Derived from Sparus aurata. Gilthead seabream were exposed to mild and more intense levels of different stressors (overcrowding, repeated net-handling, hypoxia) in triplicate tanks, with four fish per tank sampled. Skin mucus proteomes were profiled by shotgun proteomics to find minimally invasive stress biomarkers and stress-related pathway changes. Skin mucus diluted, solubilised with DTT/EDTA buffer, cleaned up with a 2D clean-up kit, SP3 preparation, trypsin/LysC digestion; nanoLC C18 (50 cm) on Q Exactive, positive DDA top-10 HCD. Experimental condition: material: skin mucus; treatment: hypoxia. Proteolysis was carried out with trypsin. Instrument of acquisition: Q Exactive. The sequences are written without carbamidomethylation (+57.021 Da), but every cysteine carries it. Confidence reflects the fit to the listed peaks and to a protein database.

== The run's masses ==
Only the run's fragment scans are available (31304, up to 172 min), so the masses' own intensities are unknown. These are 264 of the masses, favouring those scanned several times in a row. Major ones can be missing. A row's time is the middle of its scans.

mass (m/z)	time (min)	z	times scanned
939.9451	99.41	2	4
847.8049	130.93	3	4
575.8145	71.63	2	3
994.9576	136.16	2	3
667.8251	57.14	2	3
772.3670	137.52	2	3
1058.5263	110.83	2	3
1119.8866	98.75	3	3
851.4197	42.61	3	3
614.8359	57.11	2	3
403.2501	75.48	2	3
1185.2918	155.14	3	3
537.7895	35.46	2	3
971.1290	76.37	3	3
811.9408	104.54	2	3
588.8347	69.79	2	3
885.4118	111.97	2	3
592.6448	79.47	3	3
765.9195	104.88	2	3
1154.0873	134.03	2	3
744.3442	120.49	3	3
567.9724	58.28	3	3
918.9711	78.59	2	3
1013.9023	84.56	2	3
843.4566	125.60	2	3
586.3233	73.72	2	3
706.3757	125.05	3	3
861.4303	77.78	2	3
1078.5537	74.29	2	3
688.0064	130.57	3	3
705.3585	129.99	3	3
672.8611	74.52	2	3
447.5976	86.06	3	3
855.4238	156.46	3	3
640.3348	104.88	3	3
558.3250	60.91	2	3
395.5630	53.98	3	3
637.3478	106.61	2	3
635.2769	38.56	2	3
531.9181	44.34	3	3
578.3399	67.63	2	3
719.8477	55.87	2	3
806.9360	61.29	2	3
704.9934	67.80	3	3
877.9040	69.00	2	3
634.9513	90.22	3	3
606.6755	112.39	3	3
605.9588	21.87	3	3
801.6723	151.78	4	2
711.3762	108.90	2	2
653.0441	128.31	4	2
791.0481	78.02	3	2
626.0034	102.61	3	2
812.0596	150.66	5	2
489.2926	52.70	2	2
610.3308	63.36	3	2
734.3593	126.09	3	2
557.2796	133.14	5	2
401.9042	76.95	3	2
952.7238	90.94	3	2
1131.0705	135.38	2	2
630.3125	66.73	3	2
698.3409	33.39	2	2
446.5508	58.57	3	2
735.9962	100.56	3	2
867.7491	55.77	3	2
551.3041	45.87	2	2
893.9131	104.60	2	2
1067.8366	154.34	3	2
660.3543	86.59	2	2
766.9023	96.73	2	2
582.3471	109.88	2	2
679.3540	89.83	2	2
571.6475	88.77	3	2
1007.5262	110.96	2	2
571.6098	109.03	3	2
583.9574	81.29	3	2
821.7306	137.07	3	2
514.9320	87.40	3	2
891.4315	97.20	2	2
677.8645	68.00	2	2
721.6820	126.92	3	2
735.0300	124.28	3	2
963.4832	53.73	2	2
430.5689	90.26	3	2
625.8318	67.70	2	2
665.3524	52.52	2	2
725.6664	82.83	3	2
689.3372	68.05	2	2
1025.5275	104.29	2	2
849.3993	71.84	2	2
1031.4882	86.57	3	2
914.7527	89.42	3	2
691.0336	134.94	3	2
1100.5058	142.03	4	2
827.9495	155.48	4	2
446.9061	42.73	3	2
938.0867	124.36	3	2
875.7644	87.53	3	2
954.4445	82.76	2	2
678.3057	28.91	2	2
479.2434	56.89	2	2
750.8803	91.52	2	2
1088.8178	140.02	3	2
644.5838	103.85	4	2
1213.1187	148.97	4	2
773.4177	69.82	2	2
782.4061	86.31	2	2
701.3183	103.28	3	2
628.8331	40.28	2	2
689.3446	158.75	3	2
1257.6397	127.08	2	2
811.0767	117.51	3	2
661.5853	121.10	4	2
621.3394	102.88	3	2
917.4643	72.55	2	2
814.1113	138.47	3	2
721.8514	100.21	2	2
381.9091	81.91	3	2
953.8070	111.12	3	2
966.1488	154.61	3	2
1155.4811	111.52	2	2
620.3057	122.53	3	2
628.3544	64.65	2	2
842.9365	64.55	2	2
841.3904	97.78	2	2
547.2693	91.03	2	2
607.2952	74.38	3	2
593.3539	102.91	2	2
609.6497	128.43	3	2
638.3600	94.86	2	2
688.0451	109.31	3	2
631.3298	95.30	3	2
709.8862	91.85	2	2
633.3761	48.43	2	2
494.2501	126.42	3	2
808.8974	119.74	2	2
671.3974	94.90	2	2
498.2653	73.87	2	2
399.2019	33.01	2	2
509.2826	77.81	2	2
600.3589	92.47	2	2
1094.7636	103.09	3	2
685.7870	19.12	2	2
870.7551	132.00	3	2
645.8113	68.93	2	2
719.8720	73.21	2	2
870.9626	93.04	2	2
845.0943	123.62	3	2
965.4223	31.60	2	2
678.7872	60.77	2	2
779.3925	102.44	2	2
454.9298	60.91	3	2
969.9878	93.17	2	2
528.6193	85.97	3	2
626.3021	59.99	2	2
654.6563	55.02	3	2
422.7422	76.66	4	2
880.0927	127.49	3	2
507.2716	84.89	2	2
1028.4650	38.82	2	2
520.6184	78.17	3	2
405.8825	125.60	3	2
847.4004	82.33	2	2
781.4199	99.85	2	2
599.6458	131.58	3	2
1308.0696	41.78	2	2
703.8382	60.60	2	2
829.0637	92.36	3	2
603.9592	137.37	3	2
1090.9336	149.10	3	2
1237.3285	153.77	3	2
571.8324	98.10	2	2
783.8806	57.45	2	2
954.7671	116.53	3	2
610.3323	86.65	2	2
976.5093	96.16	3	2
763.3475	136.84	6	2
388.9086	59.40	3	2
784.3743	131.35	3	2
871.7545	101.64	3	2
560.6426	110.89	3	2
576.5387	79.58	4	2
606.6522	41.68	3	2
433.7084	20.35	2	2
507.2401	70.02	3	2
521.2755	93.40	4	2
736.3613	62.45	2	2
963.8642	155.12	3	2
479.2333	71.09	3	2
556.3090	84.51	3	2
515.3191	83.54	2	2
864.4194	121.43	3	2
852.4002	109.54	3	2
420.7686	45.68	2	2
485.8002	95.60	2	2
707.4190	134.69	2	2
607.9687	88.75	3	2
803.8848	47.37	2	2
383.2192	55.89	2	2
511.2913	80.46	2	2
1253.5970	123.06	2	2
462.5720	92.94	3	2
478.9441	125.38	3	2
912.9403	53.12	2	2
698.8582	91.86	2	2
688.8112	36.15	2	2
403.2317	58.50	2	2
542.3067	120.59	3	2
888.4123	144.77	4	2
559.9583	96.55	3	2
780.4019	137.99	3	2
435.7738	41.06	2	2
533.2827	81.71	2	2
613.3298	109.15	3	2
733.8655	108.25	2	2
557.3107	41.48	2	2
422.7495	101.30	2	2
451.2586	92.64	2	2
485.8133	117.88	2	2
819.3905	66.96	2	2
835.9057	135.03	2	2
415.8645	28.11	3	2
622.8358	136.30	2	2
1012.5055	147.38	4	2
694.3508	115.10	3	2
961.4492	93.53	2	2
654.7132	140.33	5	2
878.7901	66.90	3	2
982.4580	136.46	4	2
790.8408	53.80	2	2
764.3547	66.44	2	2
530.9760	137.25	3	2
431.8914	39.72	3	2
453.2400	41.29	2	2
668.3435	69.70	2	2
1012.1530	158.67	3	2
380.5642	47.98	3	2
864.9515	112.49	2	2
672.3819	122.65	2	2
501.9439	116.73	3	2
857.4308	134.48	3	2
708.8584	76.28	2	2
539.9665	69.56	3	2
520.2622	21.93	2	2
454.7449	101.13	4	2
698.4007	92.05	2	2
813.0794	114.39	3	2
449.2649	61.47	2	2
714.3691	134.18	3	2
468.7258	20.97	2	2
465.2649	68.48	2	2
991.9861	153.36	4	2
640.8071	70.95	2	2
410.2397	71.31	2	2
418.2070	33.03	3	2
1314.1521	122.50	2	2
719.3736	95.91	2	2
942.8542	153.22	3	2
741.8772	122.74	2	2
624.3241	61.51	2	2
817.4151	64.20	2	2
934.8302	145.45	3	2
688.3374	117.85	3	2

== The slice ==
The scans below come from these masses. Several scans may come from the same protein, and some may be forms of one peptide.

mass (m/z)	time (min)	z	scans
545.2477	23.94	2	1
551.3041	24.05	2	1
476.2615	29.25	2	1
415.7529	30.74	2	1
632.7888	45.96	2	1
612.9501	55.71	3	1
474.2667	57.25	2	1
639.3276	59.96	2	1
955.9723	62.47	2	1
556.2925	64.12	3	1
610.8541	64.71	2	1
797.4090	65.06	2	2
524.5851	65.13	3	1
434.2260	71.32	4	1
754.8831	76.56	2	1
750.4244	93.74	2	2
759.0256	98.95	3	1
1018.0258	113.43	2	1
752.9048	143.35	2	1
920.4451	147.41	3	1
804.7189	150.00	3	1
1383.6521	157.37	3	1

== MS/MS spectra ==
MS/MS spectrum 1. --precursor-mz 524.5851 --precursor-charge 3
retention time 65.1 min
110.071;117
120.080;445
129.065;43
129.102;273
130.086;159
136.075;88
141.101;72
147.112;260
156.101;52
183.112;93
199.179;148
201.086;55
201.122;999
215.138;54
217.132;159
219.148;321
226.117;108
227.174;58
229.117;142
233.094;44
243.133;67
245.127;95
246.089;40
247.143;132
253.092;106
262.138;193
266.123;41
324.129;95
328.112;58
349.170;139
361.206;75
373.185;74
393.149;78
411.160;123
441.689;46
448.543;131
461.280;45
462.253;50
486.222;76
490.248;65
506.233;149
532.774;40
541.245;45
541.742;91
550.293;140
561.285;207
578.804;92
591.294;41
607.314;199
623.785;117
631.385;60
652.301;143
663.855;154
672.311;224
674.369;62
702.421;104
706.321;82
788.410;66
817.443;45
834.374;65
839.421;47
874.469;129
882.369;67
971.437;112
Interpretation: DLPFQHQDEISDK (confident, 99%)
Matched peaks: 110.071 immonium H, 120.080 immonium F, 129.102 y1-H2O, 130.086 y1-NH3, 147.112 y1, 201.122 a2, 215.138 internal-EI-CO, 217.132 internal-PF-CO, 229.117 b2, 243.133 internal-EI, 245.127 internal-PF, 262.138 y2, 266.123 internal-QH, 349.170 y3, 373.185 internal-PFQ, 448.543 y11 3+, 462.253 y4, 486.222 y8 2+, 541.245 y9-H2O 2+, 541.742 y9-NH3 2+, 591.294 y5, 623.785 y10 2+, 672.311 y11 2+, 706.321 y6, 834.374 y7, 971.437 y8

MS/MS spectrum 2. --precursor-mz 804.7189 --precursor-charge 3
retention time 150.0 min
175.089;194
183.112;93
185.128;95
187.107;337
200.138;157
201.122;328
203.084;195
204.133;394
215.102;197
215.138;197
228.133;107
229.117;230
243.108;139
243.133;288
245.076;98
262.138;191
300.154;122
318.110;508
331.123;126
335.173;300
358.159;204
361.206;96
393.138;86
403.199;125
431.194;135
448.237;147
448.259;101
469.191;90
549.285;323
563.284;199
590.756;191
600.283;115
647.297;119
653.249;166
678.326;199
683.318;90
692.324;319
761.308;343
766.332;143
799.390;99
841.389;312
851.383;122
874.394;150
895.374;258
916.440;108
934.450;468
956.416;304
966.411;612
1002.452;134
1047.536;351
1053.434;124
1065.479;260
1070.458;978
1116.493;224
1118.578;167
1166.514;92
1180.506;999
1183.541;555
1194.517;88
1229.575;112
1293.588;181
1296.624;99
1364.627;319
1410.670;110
Interpretation: MADLSQDLQNLLNDYETSVDK (fairly confident, 90%)
Matched peaks: 175.089 a2, 203.084 b2, 262.138 y2, 300.154 internal-ADL, 318.110 b3, 331.123 internal-SQD, 361.206 y3, 393.138 internal-NDY, 403.199 a4, 431.194 b4, 448.237 y4, 549.285 y5, 678.326 y6, 761.308 b7, 841.389 y7, 874.394 b8, 956.416 y8, 1002.452 b9, 1053.434 y9-NH3, 1070.458 y9, 1116.493 b10, 1166.514 y10-NH3, 1183.541 y10, 1229.575 b11, 1296.624 y11, 1410.670 y12

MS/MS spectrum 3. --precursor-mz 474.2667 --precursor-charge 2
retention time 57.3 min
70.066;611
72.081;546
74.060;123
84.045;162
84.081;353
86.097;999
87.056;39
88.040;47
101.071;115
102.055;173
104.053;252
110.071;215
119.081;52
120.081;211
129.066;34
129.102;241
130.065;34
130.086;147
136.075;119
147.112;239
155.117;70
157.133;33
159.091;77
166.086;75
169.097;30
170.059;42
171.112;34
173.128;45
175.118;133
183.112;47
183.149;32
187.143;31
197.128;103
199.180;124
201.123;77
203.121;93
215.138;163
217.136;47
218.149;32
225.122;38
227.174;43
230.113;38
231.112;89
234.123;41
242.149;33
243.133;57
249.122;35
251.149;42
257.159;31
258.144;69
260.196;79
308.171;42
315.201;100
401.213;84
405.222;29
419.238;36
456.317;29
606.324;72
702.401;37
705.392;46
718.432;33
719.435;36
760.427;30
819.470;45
Interpretation: ELVMSLQK (fairly confident, 85%)
Matched peaks: 72.081 immonium V, 84.045 immonium E-H2O, 84.081 immonium K-NH3, 86.097 immonium L/I, 101.071 immonium Q, 102.055 a1, 104.053 immonium M, 129.102 y1-H2O, 130.086 y1-NH3, 147.112 y1, 215.138 a2, 225.122 b2-H2O, 243.133 b2, 257.159 y2-H2O, 258.144 y2-NH3, 606.324 y5, 705.392 y6

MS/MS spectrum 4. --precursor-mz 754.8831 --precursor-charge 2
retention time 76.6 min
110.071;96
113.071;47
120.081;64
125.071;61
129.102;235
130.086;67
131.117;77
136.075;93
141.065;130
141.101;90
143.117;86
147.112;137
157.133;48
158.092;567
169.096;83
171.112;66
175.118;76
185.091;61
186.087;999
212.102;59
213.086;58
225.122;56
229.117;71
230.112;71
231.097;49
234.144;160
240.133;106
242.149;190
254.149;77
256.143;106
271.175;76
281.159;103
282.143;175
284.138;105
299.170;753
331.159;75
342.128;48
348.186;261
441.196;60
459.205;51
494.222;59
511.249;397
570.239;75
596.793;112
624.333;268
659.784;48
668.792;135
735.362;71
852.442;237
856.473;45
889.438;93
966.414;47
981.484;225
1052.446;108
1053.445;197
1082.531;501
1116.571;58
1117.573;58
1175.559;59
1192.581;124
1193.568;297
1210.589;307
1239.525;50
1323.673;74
Interpretation: NAIQTEVELYNSK (confident, 99%)
Matched peaks: 129.102 y1-H2O, 130.086 y1-NH3, 136.075 immonium Y, 147.112 y1, 158.092 a2, 186.087 b2, 212.102 internal-QT-H2O, 213.086 internal-TE-H2O, 229.117 internal-EV, 230.112 internal-QT, 231.097 internal-TE, 234.144 y2, 242.149 internal-IQ, 271.175 a3, 281.159 b3-H2O, 282.143 b3-NH3, 299.170 b3, 331.159 y3-NH3, 348.186 y3, 459.205 internal-TEVE, 494.222 y4-NH3, 511.249 y4, 596.793 y10-H2O 2+, 624.333 y5, 735.362 y6-H2O, 852.442 y7, 981.484 y8, 1082.531 y9, 1192.581 y10-H2O, 1193.568 y10-NH3, 1210.589 y10, 1323.673 y11

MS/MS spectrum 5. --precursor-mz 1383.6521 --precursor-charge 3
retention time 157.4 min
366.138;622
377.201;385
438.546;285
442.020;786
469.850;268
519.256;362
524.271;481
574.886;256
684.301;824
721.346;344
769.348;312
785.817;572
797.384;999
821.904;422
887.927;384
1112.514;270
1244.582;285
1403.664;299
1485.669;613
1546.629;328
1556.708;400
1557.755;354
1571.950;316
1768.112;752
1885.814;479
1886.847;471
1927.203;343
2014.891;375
Interpretation: TGNVFYSPFSISSALAMVMMGAGGNTANQMSEVLCFTEK picked at isotope +1 (tentative, 60%); or TGNVFYSPFSISSALAMVMMGAGGN[Deamidated]TANQMSEVLCFTEK (doubtful, 30%)
Matched peaks for the first candidate: 377.201 y3, 519.256 b5, 524.271 y4, 684.301 y5, 769.348 b7, 797.384 y6, 1112.514 y9, 1485.669 y12, 1556.708 y13, 1885.814 y17

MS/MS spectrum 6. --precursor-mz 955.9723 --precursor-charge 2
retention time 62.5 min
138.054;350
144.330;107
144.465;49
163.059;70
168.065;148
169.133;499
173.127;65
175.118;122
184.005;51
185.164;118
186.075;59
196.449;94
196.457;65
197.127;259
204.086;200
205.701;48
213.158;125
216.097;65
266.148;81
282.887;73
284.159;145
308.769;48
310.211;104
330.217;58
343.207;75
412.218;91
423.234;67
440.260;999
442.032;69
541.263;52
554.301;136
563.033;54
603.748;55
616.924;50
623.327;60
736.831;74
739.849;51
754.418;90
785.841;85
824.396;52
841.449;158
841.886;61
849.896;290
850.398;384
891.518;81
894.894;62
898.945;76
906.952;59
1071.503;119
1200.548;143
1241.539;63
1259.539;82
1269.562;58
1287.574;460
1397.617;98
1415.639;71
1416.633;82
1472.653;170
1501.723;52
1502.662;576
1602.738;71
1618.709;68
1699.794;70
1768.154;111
Interpretation: VLPVSQSEDDSSLNPPAR (confident, 99%)
Matched peaks: 169.133 internal-PV-CO, 175.118 y1, 185.164 a2, 197.127 internal-PV, 213.158 b2, 216.097 internal-SQ, 266.148 internal-PPA, 284.159 internal-PVS, 310.211 b3, 343.207 y3, 412.218 internal-PVSQ, 423.234 y4-NH3, 440.260 y4, 554.301 y5, 754.418 y7, 841.449 y8, 849.896 y16 2+, 850.398 y16 2+ isotope, 1071.503 y10, 1200.548 y11, 1269.562 y12-H2O, 1287.574 y12, 1397.617 y13-H2O, 1415.639 y13, 1416.633 y13 isotope, 1502.662 y14

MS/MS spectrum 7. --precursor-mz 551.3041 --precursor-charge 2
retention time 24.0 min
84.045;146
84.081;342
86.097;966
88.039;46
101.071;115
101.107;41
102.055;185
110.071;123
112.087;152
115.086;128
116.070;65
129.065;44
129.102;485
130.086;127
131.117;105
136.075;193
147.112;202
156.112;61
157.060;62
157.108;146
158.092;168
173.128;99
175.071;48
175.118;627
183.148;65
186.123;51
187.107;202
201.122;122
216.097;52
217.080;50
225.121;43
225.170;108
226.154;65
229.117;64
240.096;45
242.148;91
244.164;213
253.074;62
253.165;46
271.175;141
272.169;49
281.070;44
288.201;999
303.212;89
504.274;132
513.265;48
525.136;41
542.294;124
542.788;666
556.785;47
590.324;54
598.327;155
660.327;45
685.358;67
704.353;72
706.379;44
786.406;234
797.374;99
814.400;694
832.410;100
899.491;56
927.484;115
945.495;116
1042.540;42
Interpretation: RIQAESELR (confident, 99%)
Matched peaks: 84.045 immonium E-H2O, 86.097 immonium L/I, 101.071 immonium Q, 102.055 immonium E, 112.087 immonium R-NH3, 157.108 y1-H2O, 158.092 y1-NH3, 175.118 y1, 217.080 internal-ES, 242.148 internal-IQ, 253.165 b2-NH3, 271.175 y2-NH3, 288.201 y2, 504.274 y4, 542.294 precursor-H2O 2+, 542.788 precursor-NH3 2+, 598.327 b5, 685.358 b6, 704.353 y6, 786.406 a7, 797.374 b7-NH3, 814.400 b7, 832.410 y7, 899.491 a8, 927.484 b8, 945.495 y8

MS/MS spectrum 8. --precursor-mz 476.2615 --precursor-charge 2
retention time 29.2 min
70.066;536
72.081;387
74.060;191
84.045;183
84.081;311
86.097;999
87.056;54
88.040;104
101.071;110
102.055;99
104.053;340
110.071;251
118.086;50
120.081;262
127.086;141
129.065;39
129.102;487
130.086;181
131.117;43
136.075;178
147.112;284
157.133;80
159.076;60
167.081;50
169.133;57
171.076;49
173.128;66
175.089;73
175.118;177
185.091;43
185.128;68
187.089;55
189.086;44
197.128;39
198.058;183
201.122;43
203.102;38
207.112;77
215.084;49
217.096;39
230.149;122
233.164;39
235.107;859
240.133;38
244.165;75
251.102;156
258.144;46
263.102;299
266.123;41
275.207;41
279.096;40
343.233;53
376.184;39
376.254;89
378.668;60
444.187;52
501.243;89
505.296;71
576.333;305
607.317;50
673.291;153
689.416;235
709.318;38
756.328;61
Interpretation: DFLAETKK (confident, 99%)
Matched peaks: 74.060 immonium T, 84.045 immonium E-H2O, 84.081 immonium K-NH3, 86.097 immonium L/I, 88.040 a1, 102.055 immonium E, 120.081 immonium F, 129.102 y1-H2O, 130.086 y1-NH3, 147.112 y1, 235.107 a2, 263.102 b2, 275.207 y2, 376.184 b3, 376.254 y3, 505.296 y4, 576.333 y5, 689.416 y6

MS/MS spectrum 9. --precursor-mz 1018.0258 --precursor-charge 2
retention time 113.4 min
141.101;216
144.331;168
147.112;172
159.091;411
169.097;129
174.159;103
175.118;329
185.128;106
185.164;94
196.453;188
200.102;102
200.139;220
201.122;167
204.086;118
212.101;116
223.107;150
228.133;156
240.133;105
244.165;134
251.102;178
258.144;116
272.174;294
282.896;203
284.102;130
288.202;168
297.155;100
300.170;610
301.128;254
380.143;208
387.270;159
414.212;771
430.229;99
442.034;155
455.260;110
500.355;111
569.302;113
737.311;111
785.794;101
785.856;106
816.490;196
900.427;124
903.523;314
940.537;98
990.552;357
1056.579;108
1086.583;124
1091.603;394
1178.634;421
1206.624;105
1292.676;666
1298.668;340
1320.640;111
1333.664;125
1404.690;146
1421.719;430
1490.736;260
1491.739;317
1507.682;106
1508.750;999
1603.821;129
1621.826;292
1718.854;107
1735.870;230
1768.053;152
Interpretation: IWNLSENSTSSSTQLVLR (confident, 99%)
Matched peaks: 159.091 immonium W, 175.118 y1, 200.139 internal-NL-CO, 201.122 internal-LS, 228.133 internal-NL, 272.174 a2, 288.202 y2, 300.170 b2, 301.128 internal-WN, 387.270 y3, 414.212 b3, 430.229 internal-STQL, 500.355 y4, 816.490 y7, 903.523 y8, 990.552 y9, 1091.603 y10, 1178.634 y11, 1292.676 y12, 1404.690 y13-NH3, 1421.719 y13, 1490.736 y14-H2O, 1491.739 y14-H2O isotope, 1508.750 y14, 1603.821 y15-H2O, 1621.826 y15, 1718.854 y16-NH3, 1735.870 y16

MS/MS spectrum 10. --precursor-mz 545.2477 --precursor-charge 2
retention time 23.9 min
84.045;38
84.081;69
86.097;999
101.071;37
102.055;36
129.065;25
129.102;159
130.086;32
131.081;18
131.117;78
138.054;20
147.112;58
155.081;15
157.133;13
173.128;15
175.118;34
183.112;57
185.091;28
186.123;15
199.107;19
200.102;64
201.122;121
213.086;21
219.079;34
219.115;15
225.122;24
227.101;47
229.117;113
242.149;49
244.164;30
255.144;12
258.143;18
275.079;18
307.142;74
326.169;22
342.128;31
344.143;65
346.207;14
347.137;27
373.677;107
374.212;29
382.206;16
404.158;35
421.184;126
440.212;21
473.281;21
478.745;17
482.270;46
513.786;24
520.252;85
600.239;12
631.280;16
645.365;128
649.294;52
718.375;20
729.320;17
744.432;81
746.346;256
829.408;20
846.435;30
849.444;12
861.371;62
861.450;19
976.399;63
Interpretation: IDDPEVNCK (confident, 99%)
Matched peaks: 84.045 immonium E-H2O, 84.081 immonium K-NH3, 86.097 immonium L/I, 102.055 immonium E, 129.102 y1-H2O, 130.086 y1-NH3, 147.112 y1, 185.091 internal-DP-CO, 199.107 internal-PE-CO, 201.122 a2, 213.086 internal-DP, 227.101 internal-PE, 229.117 b2, 275.079 internal-NC, 307.142 y2, 326.169 internal-PEV, 342.128 internal-DPE, 344.143 b3, 373.677 y6 2+, 404.158 y3-NH3, 421.184 y3, 440.212 internal-PEVN, 520.252 y4, 600.239 internal-PEVNC, 631.280 y5-H2O, 649.294 y5, 729.320 y6-NH3, 746.346 y6, 861.371 y7, 976.399 y8

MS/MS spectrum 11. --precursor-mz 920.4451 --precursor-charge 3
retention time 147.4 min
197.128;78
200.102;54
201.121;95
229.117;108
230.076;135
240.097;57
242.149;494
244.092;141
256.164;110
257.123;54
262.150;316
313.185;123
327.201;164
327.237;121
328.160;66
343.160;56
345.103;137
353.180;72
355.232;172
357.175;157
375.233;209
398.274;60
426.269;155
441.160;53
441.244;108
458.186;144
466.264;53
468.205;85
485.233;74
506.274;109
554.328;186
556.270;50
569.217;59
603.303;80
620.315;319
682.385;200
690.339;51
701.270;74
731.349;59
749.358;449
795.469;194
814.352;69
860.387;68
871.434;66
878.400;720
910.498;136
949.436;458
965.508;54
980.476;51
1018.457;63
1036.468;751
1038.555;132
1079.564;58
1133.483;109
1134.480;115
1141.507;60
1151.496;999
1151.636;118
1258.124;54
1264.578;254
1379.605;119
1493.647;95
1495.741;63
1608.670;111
Interpretation: VAALAQQLDQLDNDLDSAEENMLSR (confident, 99%)
Matched peaks: 200.102 internal-AQ, 201.121 internal-LS, 229.117 internal-LD, 230.076 internal-DN, 242.149 b3, 244.092 internal-DQ, 256.164 internal-AAL, 257.123 internal-QQ, 262.150 y2, 313.185 internal-LAQ, 327.201 internal-AALA, 327.237 a4, 328.160 internal-AQQ, 343.160 internal-LDN, 345.103 internal-DND, 355.232 b4, 357.175 internal-QLD, 375.233 y3, 398.274 a5, 426.269 b5, 441.244 internal-LAQQ, 458.186 internal-LDND, 485.233 internal-QQLD, 506.274 y4, 554.328 b6, 620.315 y5, 682.385 b7, 731.349 y6-H2O, 749.358 y6, 795.469 b8, 860.387 y7-H2O, 878.400 y7, 910.498 b9, 949.436 y8, 1018.457 y9-H2O, 1036.468 y9, 1038.555 b10, 1133.483 y10-H2O, 1134.480 y10-H2O isotope, 1151.496 y10, 1151.636 b11, 1264.578 y11, 1379.605 y12, 1493.647 y13, 1495.741 b14, 1608.670 y14

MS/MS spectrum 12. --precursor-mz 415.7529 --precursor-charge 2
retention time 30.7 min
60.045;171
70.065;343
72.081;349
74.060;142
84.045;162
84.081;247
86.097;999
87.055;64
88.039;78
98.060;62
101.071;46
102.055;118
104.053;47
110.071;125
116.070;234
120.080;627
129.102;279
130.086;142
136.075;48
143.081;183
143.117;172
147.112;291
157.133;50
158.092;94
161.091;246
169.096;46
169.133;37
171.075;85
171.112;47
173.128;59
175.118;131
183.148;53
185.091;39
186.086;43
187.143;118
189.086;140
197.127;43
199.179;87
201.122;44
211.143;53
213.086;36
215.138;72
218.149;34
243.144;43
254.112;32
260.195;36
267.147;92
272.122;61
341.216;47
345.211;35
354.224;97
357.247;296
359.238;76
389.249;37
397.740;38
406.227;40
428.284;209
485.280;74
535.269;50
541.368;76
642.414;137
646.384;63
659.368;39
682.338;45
Interpretation: STTIAPLK (confident, 99%)
Matched peaks: 60.045 a1, 70.065 immonium P, 74.060 immonium T, 84.081 immonium K-NH3, 86.097 immonium L/I, 129.102 y1-H2O, 130.086 y1-NH3, 147.112 y1, 161.091 a2, 171.075 b2-H2O, 189.086 b2, 260.195 y2, 272.122 b3-H2O, 357.247 y3, 428.284 y4, 541.368 y5, 642.414 y6

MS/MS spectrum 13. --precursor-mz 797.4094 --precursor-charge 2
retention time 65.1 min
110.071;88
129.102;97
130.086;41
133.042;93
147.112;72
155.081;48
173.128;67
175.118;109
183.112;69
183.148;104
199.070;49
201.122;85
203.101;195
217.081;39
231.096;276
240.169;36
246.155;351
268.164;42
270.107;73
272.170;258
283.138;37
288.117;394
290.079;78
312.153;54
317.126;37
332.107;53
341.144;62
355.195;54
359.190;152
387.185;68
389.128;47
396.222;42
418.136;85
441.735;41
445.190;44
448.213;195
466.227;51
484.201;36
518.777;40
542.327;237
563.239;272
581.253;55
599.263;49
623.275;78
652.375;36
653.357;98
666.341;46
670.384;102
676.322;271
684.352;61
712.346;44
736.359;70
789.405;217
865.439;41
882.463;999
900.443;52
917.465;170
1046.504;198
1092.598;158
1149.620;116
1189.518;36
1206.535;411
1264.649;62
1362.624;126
Interpretation: LSEDGPIPDQPNAIK (confident, 99%)
Matched peaks: 129.102 y1-H2O, 130.086 y1-NH3, 147.112 y1, 173.128 a2, 183.112 b2-H2O, 201.122 b2, 268.164 internal-GPI, 270.107 internal-DGP, 283.138 internal-PNA, 312.153 b3-H2O, 332.107 internal-SED, 341.144 internal-PDQ, 389.128 internal-SEDG, 396.222 internal-PNAI, 441.735 y8 2+, 445.190 b4, 484.201 b5-H2O, 542.327 y5, 581.253 b6-H2O, 599.263 b6, 623.275 internal-PDQPNA, 653.357 y6-NH3, 670.384 y6, 684.352 a7, 712.346 b7, 865.439 y8-NH3, 882.463 y8, 1092.598 y10, 1149.620 y11, 1264.649 y12
Likely co-fragmented peptide: TEGVCEQLIDSDAR, charge 2, m/z 796.86; its peaks: 175.118 y1, 231.096 b2, 246.155 y2, 288.117 b3, 387.185 b4, 448.213 y4, 563.239 y5, 676.322 y6, 789.405 y7, 917.465 y8, 1046.504 y9, 1206.535 y10, 1362.624 y12

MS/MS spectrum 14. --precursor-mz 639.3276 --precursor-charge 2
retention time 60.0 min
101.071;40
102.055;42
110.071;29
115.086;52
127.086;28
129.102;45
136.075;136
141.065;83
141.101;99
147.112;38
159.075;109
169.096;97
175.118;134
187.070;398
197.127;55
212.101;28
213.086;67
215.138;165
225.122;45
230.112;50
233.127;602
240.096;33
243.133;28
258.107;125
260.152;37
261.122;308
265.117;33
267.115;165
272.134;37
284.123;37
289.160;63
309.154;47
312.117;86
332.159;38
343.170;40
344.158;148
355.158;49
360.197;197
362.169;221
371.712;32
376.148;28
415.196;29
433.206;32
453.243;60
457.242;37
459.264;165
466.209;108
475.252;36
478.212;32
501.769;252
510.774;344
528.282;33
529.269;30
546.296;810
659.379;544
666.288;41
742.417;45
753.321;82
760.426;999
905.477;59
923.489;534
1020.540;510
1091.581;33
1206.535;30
Interpretation: ADAPYTLSVANR (confident, 99%)
Matched peaks: 136.075 immonium Y, 141.101 internal-AP-CO, 159.075 a2, 169.096 internal-AP, 175.118 y1, 187.070 b2, 197.127 internal-TL-H2O, 215.138 internal-TL, 230.112 a3, 233.127 internal-PY-CO, 240.096 b3-H2O, 258.107 b3, 261.122 internal-PY, 265.117 internal-YT, 272.134 y2-NH3, 284.123 internal-DAP, 289.160 y2, 332.159 internal-APY, 343.170 y3-NH3, 344.158 internal-PYT-H2O, 355.158 b4, 360.197 y3, 362.169 internal-PYT, 371.712 y7-H2O 2+, 433.206 internal-APYT, 453.243 y8-H2O 2+, 459.264 y4, 475.252 internal-PYTL, 501.769 y9-H2O 2+, 510.774 y9 2+, 528.282 y5-H2O, 529.269 y5-NH3, 546.296 y5, 659.379 y6, 742.417 y7-H2O, 760.426 y7, 905.477 y8-H2O, 923.489 y8, 1020.540 y9, 1091.581 y10

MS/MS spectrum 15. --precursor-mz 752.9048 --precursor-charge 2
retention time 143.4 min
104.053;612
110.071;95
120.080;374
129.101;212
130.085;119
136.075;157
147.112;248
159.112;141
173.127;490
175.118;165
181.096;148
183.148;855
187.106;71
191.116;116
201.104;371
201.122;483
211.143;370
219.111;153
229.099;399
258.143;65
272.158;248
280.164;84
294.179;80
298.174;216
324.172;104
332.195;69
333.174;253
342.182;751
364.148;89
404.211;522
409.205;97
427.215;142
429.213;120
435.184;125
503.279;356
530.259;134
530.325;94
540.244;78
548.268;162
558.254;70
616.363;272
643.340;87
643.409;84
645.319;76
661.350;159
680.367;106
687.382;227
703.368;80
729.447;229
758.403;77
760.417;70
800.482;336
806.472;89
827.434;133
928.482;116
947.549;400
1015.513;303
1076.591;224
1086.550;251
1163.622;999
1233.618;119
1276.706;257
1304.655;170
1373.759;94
Interpretation: MPISEFALLVAGEK (confident, 99%)
Matched peaks: 104.053 immonium M, 120.080 immonium F, 129.101 y1-H2O, 130.085 y1-NH3, 147.112 y1, 173.127 internal-IS-CO, 183.148 internal-PI-CO, 191.116 internal-FA-CO, 201.104 a2, 201.122 internal-IS, 211.143 internal-PI, 219.111 internal-FA, 229.099 b2, 258.143 y2-H2O, 280.164 internal-PIS-H2O, 298.174 internal-PIS, 324.172 b3-H2O, 332.195 internal-FAL, 333.174 y3, 342.182 b3, 364.148 internal-SEF, 404.211 y4, 427.215 internal-PISE, 429.213 b4, 435.184 internal-SEFA, 503.279 y5, 530.259 a5, 540.244 b5-H2O, 558.254 b5, 616.363 y6, 645.319 internal-PISEFA, 687.382 y13 2+, 729.447 y7, 800.482 y8, 947.549 y9, 1076.591 y10, 1163.622 y11, 1276.706 y12, 1373.759 y13

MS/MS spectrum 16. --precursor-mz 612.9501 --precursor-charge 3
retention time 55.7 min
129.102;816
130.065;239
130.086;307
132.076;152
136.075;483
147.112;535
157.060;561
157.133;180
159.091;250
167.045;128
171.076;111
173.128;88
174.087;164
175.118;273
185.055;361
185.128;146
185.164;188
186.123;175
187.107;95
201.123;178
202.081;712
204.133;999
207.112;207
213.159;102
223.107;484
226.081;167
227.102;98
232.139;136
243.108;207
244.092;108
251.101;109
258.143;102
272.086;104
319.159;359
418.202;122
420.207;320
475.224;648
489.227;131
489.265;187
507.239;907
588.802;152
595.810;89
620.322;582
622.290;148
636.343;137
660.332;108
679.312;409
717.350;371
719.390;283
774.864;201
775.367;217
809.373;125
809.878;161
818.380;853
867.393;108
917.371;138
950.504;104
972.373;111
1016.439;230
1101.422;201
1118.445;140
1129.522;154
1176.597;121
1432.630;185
Interpretation: SNSDNERWEVISTDGK (confident, 99%)
Matched peaks: 129.102 y1-H2O, 130.086 y1-NH3, 147.112 y1, 159.091 immonium W, 173.128 internal-IS-CO, 174.087 a2, 185.055 b2-NH3, 185.164 internal-VI-CO, 186.123 y2-H2O, 187.107 y2-NH3, 201.123 internal-IS, 202.081 b2, 204.133 y2, 213.159 internal-VI, 226.081 internal-NE-H2O, 244.092 internal-NE, 272.086 b3-NH3, 319.159 y3, 420.207 y4, 489.227 y5-H2O, 507.239 y5, 595.810 y10 2+, 620.322 y6, 660.332 y11 2+, 717.350 y12 2+, 719.390 y7, 774.864 y13 2+, 775.367 y13 2+ isotope, 809.373 y14-H2O 2+, 809.878 y14-H2O 2+ isotope, 818.380 y14 2+, 972.373 b8-NH3, 1101.422 b9-NH3, 1118.445 b9

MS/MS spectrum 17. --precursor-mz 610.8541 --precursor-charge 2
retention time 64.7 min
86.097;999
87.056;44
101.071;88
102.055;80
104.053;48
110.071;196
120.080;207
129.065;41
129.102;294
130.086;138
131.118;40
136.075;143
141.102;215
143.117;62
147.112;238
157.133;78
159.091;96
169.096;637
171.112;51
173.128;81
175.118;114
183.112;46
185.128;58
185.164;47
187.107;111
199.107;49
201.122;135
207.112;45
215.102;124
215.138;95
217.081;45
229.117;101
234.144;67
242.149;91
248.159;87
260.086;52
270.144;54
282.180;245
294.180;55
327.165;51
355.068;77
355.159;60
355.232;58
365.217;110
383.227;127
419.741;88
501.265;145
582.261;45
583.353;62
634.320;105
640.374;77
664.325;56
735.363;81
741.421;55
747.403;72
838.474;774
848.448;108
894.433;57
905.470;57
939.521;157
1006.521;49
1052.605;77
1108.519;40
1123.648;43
Interpretation: PALTPTGPPTLR (confident, 99%)
Matched peaks: 86.097 immonium L/I, 141.102 a2, 157.133 internal-AL-CO, 169.096 b2, 171.112 internal-TP-CO, 175.118 y1, 185.128 internal-AL, 199.107 internal-TP, 215.138 internal-LT, 282.180 b3, 355.232 a4, 365.217 b4-H2O, 383.227 b4, 419.741 y8 2+, 583.353 y5, 640.374 y6, 741.421 y7, 838.474 y8, 939.521 y9, 1052.605 y10, 1123.648 y11

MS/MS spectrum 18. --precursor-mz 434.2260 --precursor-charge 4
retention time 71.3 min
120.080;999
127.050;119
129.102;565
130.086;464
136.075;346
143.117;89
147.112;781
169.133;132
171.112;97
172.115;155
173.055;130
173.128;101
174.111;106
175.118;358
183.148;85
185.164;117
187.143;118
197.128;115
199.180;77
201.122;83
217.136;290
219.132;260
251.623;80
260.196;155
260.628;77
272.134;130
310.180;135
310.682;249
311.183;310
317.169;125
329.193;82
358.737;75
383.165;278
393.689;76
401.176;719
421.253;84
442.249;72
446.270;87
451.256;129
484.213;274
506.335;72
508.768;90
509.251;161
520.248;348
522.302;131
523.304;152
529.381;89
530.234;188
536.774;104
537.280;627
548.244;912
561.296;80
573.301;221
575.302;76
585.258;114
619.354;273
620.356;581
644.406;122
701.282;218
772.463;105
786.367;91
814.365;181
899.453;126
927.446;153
Interpretation: ERDFLGDEQDRIIK (confident, 99%)
Matched peaks: 120.080 immonium F, 129.102 y1-H2O, 130.086 y1-NH3, 143.117 internal-LG-CO, 147.112 y1, 171.112 internal-LG, 173.055 internal-GD, 187.143 y3 2+, 260.196 y2, 272.134 internal-RD, 383.165 b3-H2O, 401.176 b3, 442.249 y7-H2O 2+, 451.256 y7 2+, 508.768 y8 2+, 520.248 a4, 529.381 y4, 530.234 b4-H2O, 537.280 y9 2+, 548.244 b4, 644.406 y5, 772.463 y6

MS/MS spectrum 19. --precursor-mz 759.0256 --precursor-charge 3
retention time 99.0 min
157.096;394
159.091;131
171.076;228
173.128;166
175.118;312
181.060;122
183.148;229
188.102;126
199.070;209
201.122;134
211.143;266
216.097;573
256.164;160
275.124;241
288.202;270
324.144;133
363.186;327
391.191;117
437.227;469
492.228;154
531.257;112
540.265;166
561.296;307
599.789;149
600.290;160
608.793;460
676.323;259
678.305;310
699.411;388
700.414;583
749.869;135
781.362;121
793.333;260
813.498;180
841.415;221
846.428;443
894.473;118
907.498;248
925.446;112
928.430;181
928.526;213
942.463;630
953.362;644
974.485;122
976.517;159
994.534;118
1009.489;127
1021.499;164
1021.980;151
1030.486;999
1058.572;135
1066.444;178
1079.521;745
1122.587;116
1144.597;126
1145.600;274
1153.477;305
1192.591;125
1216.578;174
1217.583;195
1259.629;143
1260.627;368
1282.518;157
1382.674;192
Interpretation: TNPNRPITVESLCDWETDK (confident, 99%)
Matched peaks: 159.091 immonium W, 188.102 a2, 199.070 b2-NH3, 216.097 b2, 363.186 y3, 492.228 y4, 678.305 y5, 793.333 y6, 894.473 b8, 953.362 y7, 976.517 b9-NH3, 1021.980 y17-NH3 2+, 1030.486 y17 2+, 1066.444 y8, 1122.587 b10, 1153.477 y9, 1192.591 b11-NH3, 1282.518 y10

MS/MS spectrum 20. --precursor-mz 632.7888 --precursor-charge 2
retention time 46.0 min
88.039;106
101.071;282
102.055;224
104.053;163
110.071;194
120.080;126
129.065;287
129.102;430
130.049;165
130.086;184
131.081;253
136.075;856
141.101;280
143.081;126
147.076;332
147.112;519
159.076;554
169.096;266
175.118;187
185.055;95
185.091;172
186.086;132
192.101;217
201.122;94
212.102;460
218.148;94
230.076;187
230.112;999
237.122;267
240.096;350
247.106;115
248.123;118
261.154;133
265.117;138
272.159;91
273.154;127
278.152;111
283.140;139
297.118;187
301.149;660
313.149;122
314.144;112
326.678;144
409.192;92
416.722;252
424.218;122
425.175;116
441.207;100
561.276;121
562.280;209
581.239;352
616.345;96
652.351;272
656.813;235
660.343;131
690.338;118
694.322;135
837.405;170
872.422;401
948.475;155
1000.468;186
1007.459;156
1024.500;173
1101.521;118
Interpretation: EQGQQIGDMMK (confident, 99%)
Matched peaks: 88.039 immonium D, 101.071 immonium Q, 102.055 a1, 104.053 immonium M, 129.102 y1-H2O, 130.086 y1-NH3, 147.112 y1, 230.112 a2, 240.096 b2-H2O, 278.152 y2, 297.118 b3-H2O, 314.144 internal-QGQ, 409.192 y3, 425.175 b4-H2O, 581.239 y5, 694.322 y6, 1007.459 y9

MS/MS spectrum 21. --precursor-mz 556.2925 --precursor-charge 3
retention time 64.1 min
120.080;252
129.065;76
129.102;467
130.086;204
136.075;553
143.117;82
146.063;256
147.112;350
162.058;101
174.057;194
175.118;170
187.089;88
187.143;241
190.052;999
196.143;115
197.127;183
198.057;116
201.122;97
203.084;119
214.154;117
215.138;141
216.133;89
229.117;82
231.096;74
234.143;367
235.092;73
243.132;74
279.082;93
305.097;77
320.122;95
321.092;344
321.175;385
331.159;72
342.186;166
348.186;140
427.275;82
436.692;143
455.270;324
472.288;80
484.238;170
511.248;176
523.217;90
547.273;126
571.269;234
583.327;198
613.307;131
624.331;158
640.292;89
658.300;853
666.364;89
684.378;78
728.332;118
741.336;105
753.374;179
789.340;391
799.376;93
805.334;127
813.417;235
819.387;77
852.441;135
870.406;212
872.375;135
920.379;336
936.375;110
Interpretation: RNAIQTEVELYNSK picked at isotope +2 (confident, 99%)
Matched peaks: 129.102 y1-H2O, 130.086 y1-NH3, 136.075 immonium Y, 147.112 y1, 216.133 y2-H2O, 234.143 y2, 331.159 y3-NH3, 342.186 b3, 348.186 y3, 427.275 a4, 455.270 b4, 511.248 y4, 583.327 b5, 624.331 y5, 666.364 b6-H2O, 684.378 b6, 753.374 y6, 813.417 b7, 852.441 y7

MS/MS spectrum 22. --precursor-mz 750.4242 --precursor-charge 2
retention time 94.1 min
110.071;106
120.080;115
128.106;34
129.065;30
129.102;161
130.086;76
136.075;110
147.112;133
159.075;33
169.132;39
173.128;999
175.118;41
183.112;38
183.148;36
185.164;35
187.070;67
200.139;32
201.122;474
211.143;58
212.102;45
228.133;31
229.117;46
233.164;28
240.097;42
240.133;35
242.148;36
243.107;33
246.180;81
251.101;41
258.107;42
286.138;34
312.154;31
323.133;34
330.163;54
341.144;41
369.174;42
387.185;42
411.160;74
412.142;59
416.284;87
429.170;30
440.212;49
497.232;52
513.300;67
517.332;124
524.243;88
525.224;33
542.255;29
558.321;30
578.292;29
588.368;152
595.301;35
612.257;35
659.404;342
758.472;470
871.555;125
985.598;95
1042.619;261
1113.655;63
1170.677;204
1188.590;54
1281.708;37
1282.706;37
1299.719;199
Interpretation: TVEGAGNIVAATGLVK (confident, 99%)
Matched peaks: 129.065 internal-GA, 129.102 y1-H2O, 130.086 y1-NH3, 147.112 y1, 159.075 internal-TG, 173.128 a2, 183.112 b2-H2O, 187.070 internal-EG, 200.139 internal-NI-CO, 201.122 b2, 228.133 internal-NI, 229.117 internal-VE, 240.097 internal-EGA-H2O, 242.148 internal-VAA, 243.107 internal-AGN, 246.180 y2, 258.107 internal-EGA, 286.138 internal-VEG, 312.154 b3-H2O, 330.163 b3, 369.174 b4-H2O, 387.185 b4, 416.284 y4, 440.212 b5-H2O, 497.232 b6-H2O, 513.300 y11-NH3 2+, 517.332 y5, 588.368 y6, 612.257 b7-NH3, 659.404 y7, 758.472 y8, 871.555 y9, 985.598 y10, 1042.619 y11, 1113.655 y12, 1170.677 y13, 1281.708 y14-H2O, 1282.706 y14-H2O isotope, 1299.719 y14

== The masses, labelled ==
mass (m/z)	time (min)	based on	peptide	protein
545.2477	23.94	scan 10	IDDPEVNCK	Serpin B6 (A0A671Z2S3)
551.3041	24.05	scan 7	RIQAESELR	evpla
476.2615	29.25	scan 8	DFLAETKK	Serpin B6 (A0A671Z2S3)
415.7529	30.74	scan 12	STTIAPLK	evpla
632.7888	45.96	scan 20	EQGQQIGDMMK	NUP88
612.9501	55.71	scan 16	SNSDNERWEVISTDGK	evpla
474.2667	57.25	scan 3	ELVMSLQK	evpla
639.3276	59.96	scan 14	ADAPYTLSVANR	Serpin B6 (A0A671Z2S3)
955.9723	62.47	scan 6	VLPVSQSEDDSSLNPPAR	NUP88
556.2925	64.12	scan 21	RNAIQTEVELYNSK picked at isotope +2	evpla
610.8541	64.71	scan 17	PALTPTGPPTLR	map7d3
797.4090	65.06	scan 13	LSEDGPIPDQPNAIK	evpla
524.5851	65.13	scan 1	DLPFQHQDEISDK	evpla
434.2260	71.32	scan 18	ERDFLGDEQDRIIK	evpla
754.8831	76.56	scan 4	NAIQTEVELYNSK	evpla
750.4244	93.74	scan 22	TVEGAGNIVAATGLVK	Alpha-synuclein-like (A0A671VE22)
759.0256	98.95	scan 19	TNPNRPITVESLCDWETDK	evpla
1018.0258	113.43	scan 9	IWNLSENSTSSSTQLVLR	tbl1xr1a
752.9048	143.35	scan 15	MPISEFALLVAGEK	evpla
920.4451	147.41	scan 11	VAALAQQLDQLDNDLDSAEENMLSR	evpla
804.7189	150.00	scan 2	MADLSQDLQNLLNDYETSVDK	evpla
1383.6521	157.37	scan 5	TGNVFYSPFSISSALAMVMMGAGGNTANQMSEVLCFTEK picked at isotope +1 (uncertain)	Serpin B6 (A0A671Z2S3)

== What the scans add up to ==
- Scans 1, 2, 3, 4, 7, 11, 12, 13, 15, 16, 18, 19 and 21: 13 peptides of Envoplakin a (evpla, A0A671YGU6). These scans cover residues 59-71, 225-238, 381-388, 392-410, 423-438, 503-527, 631-645, 783-803, 959-972, 1405-1413, 1634-1641 and 1743-1756 of its 1991 residues.
- Scans 5, 8, 10 and 14: 4 peptides of Serpin B6 (LOC115569722, A0A671Z2S3). These scans cover residues 28-66, 144-155, 167-174 and 273-281 of its 446 residues.
- Scans 6 and 20: 2 peptides of Nucleoporin 88 (NUP88, A0A671XLS3). These scans cover residues 191-208 and 697-707 of its 718 residues.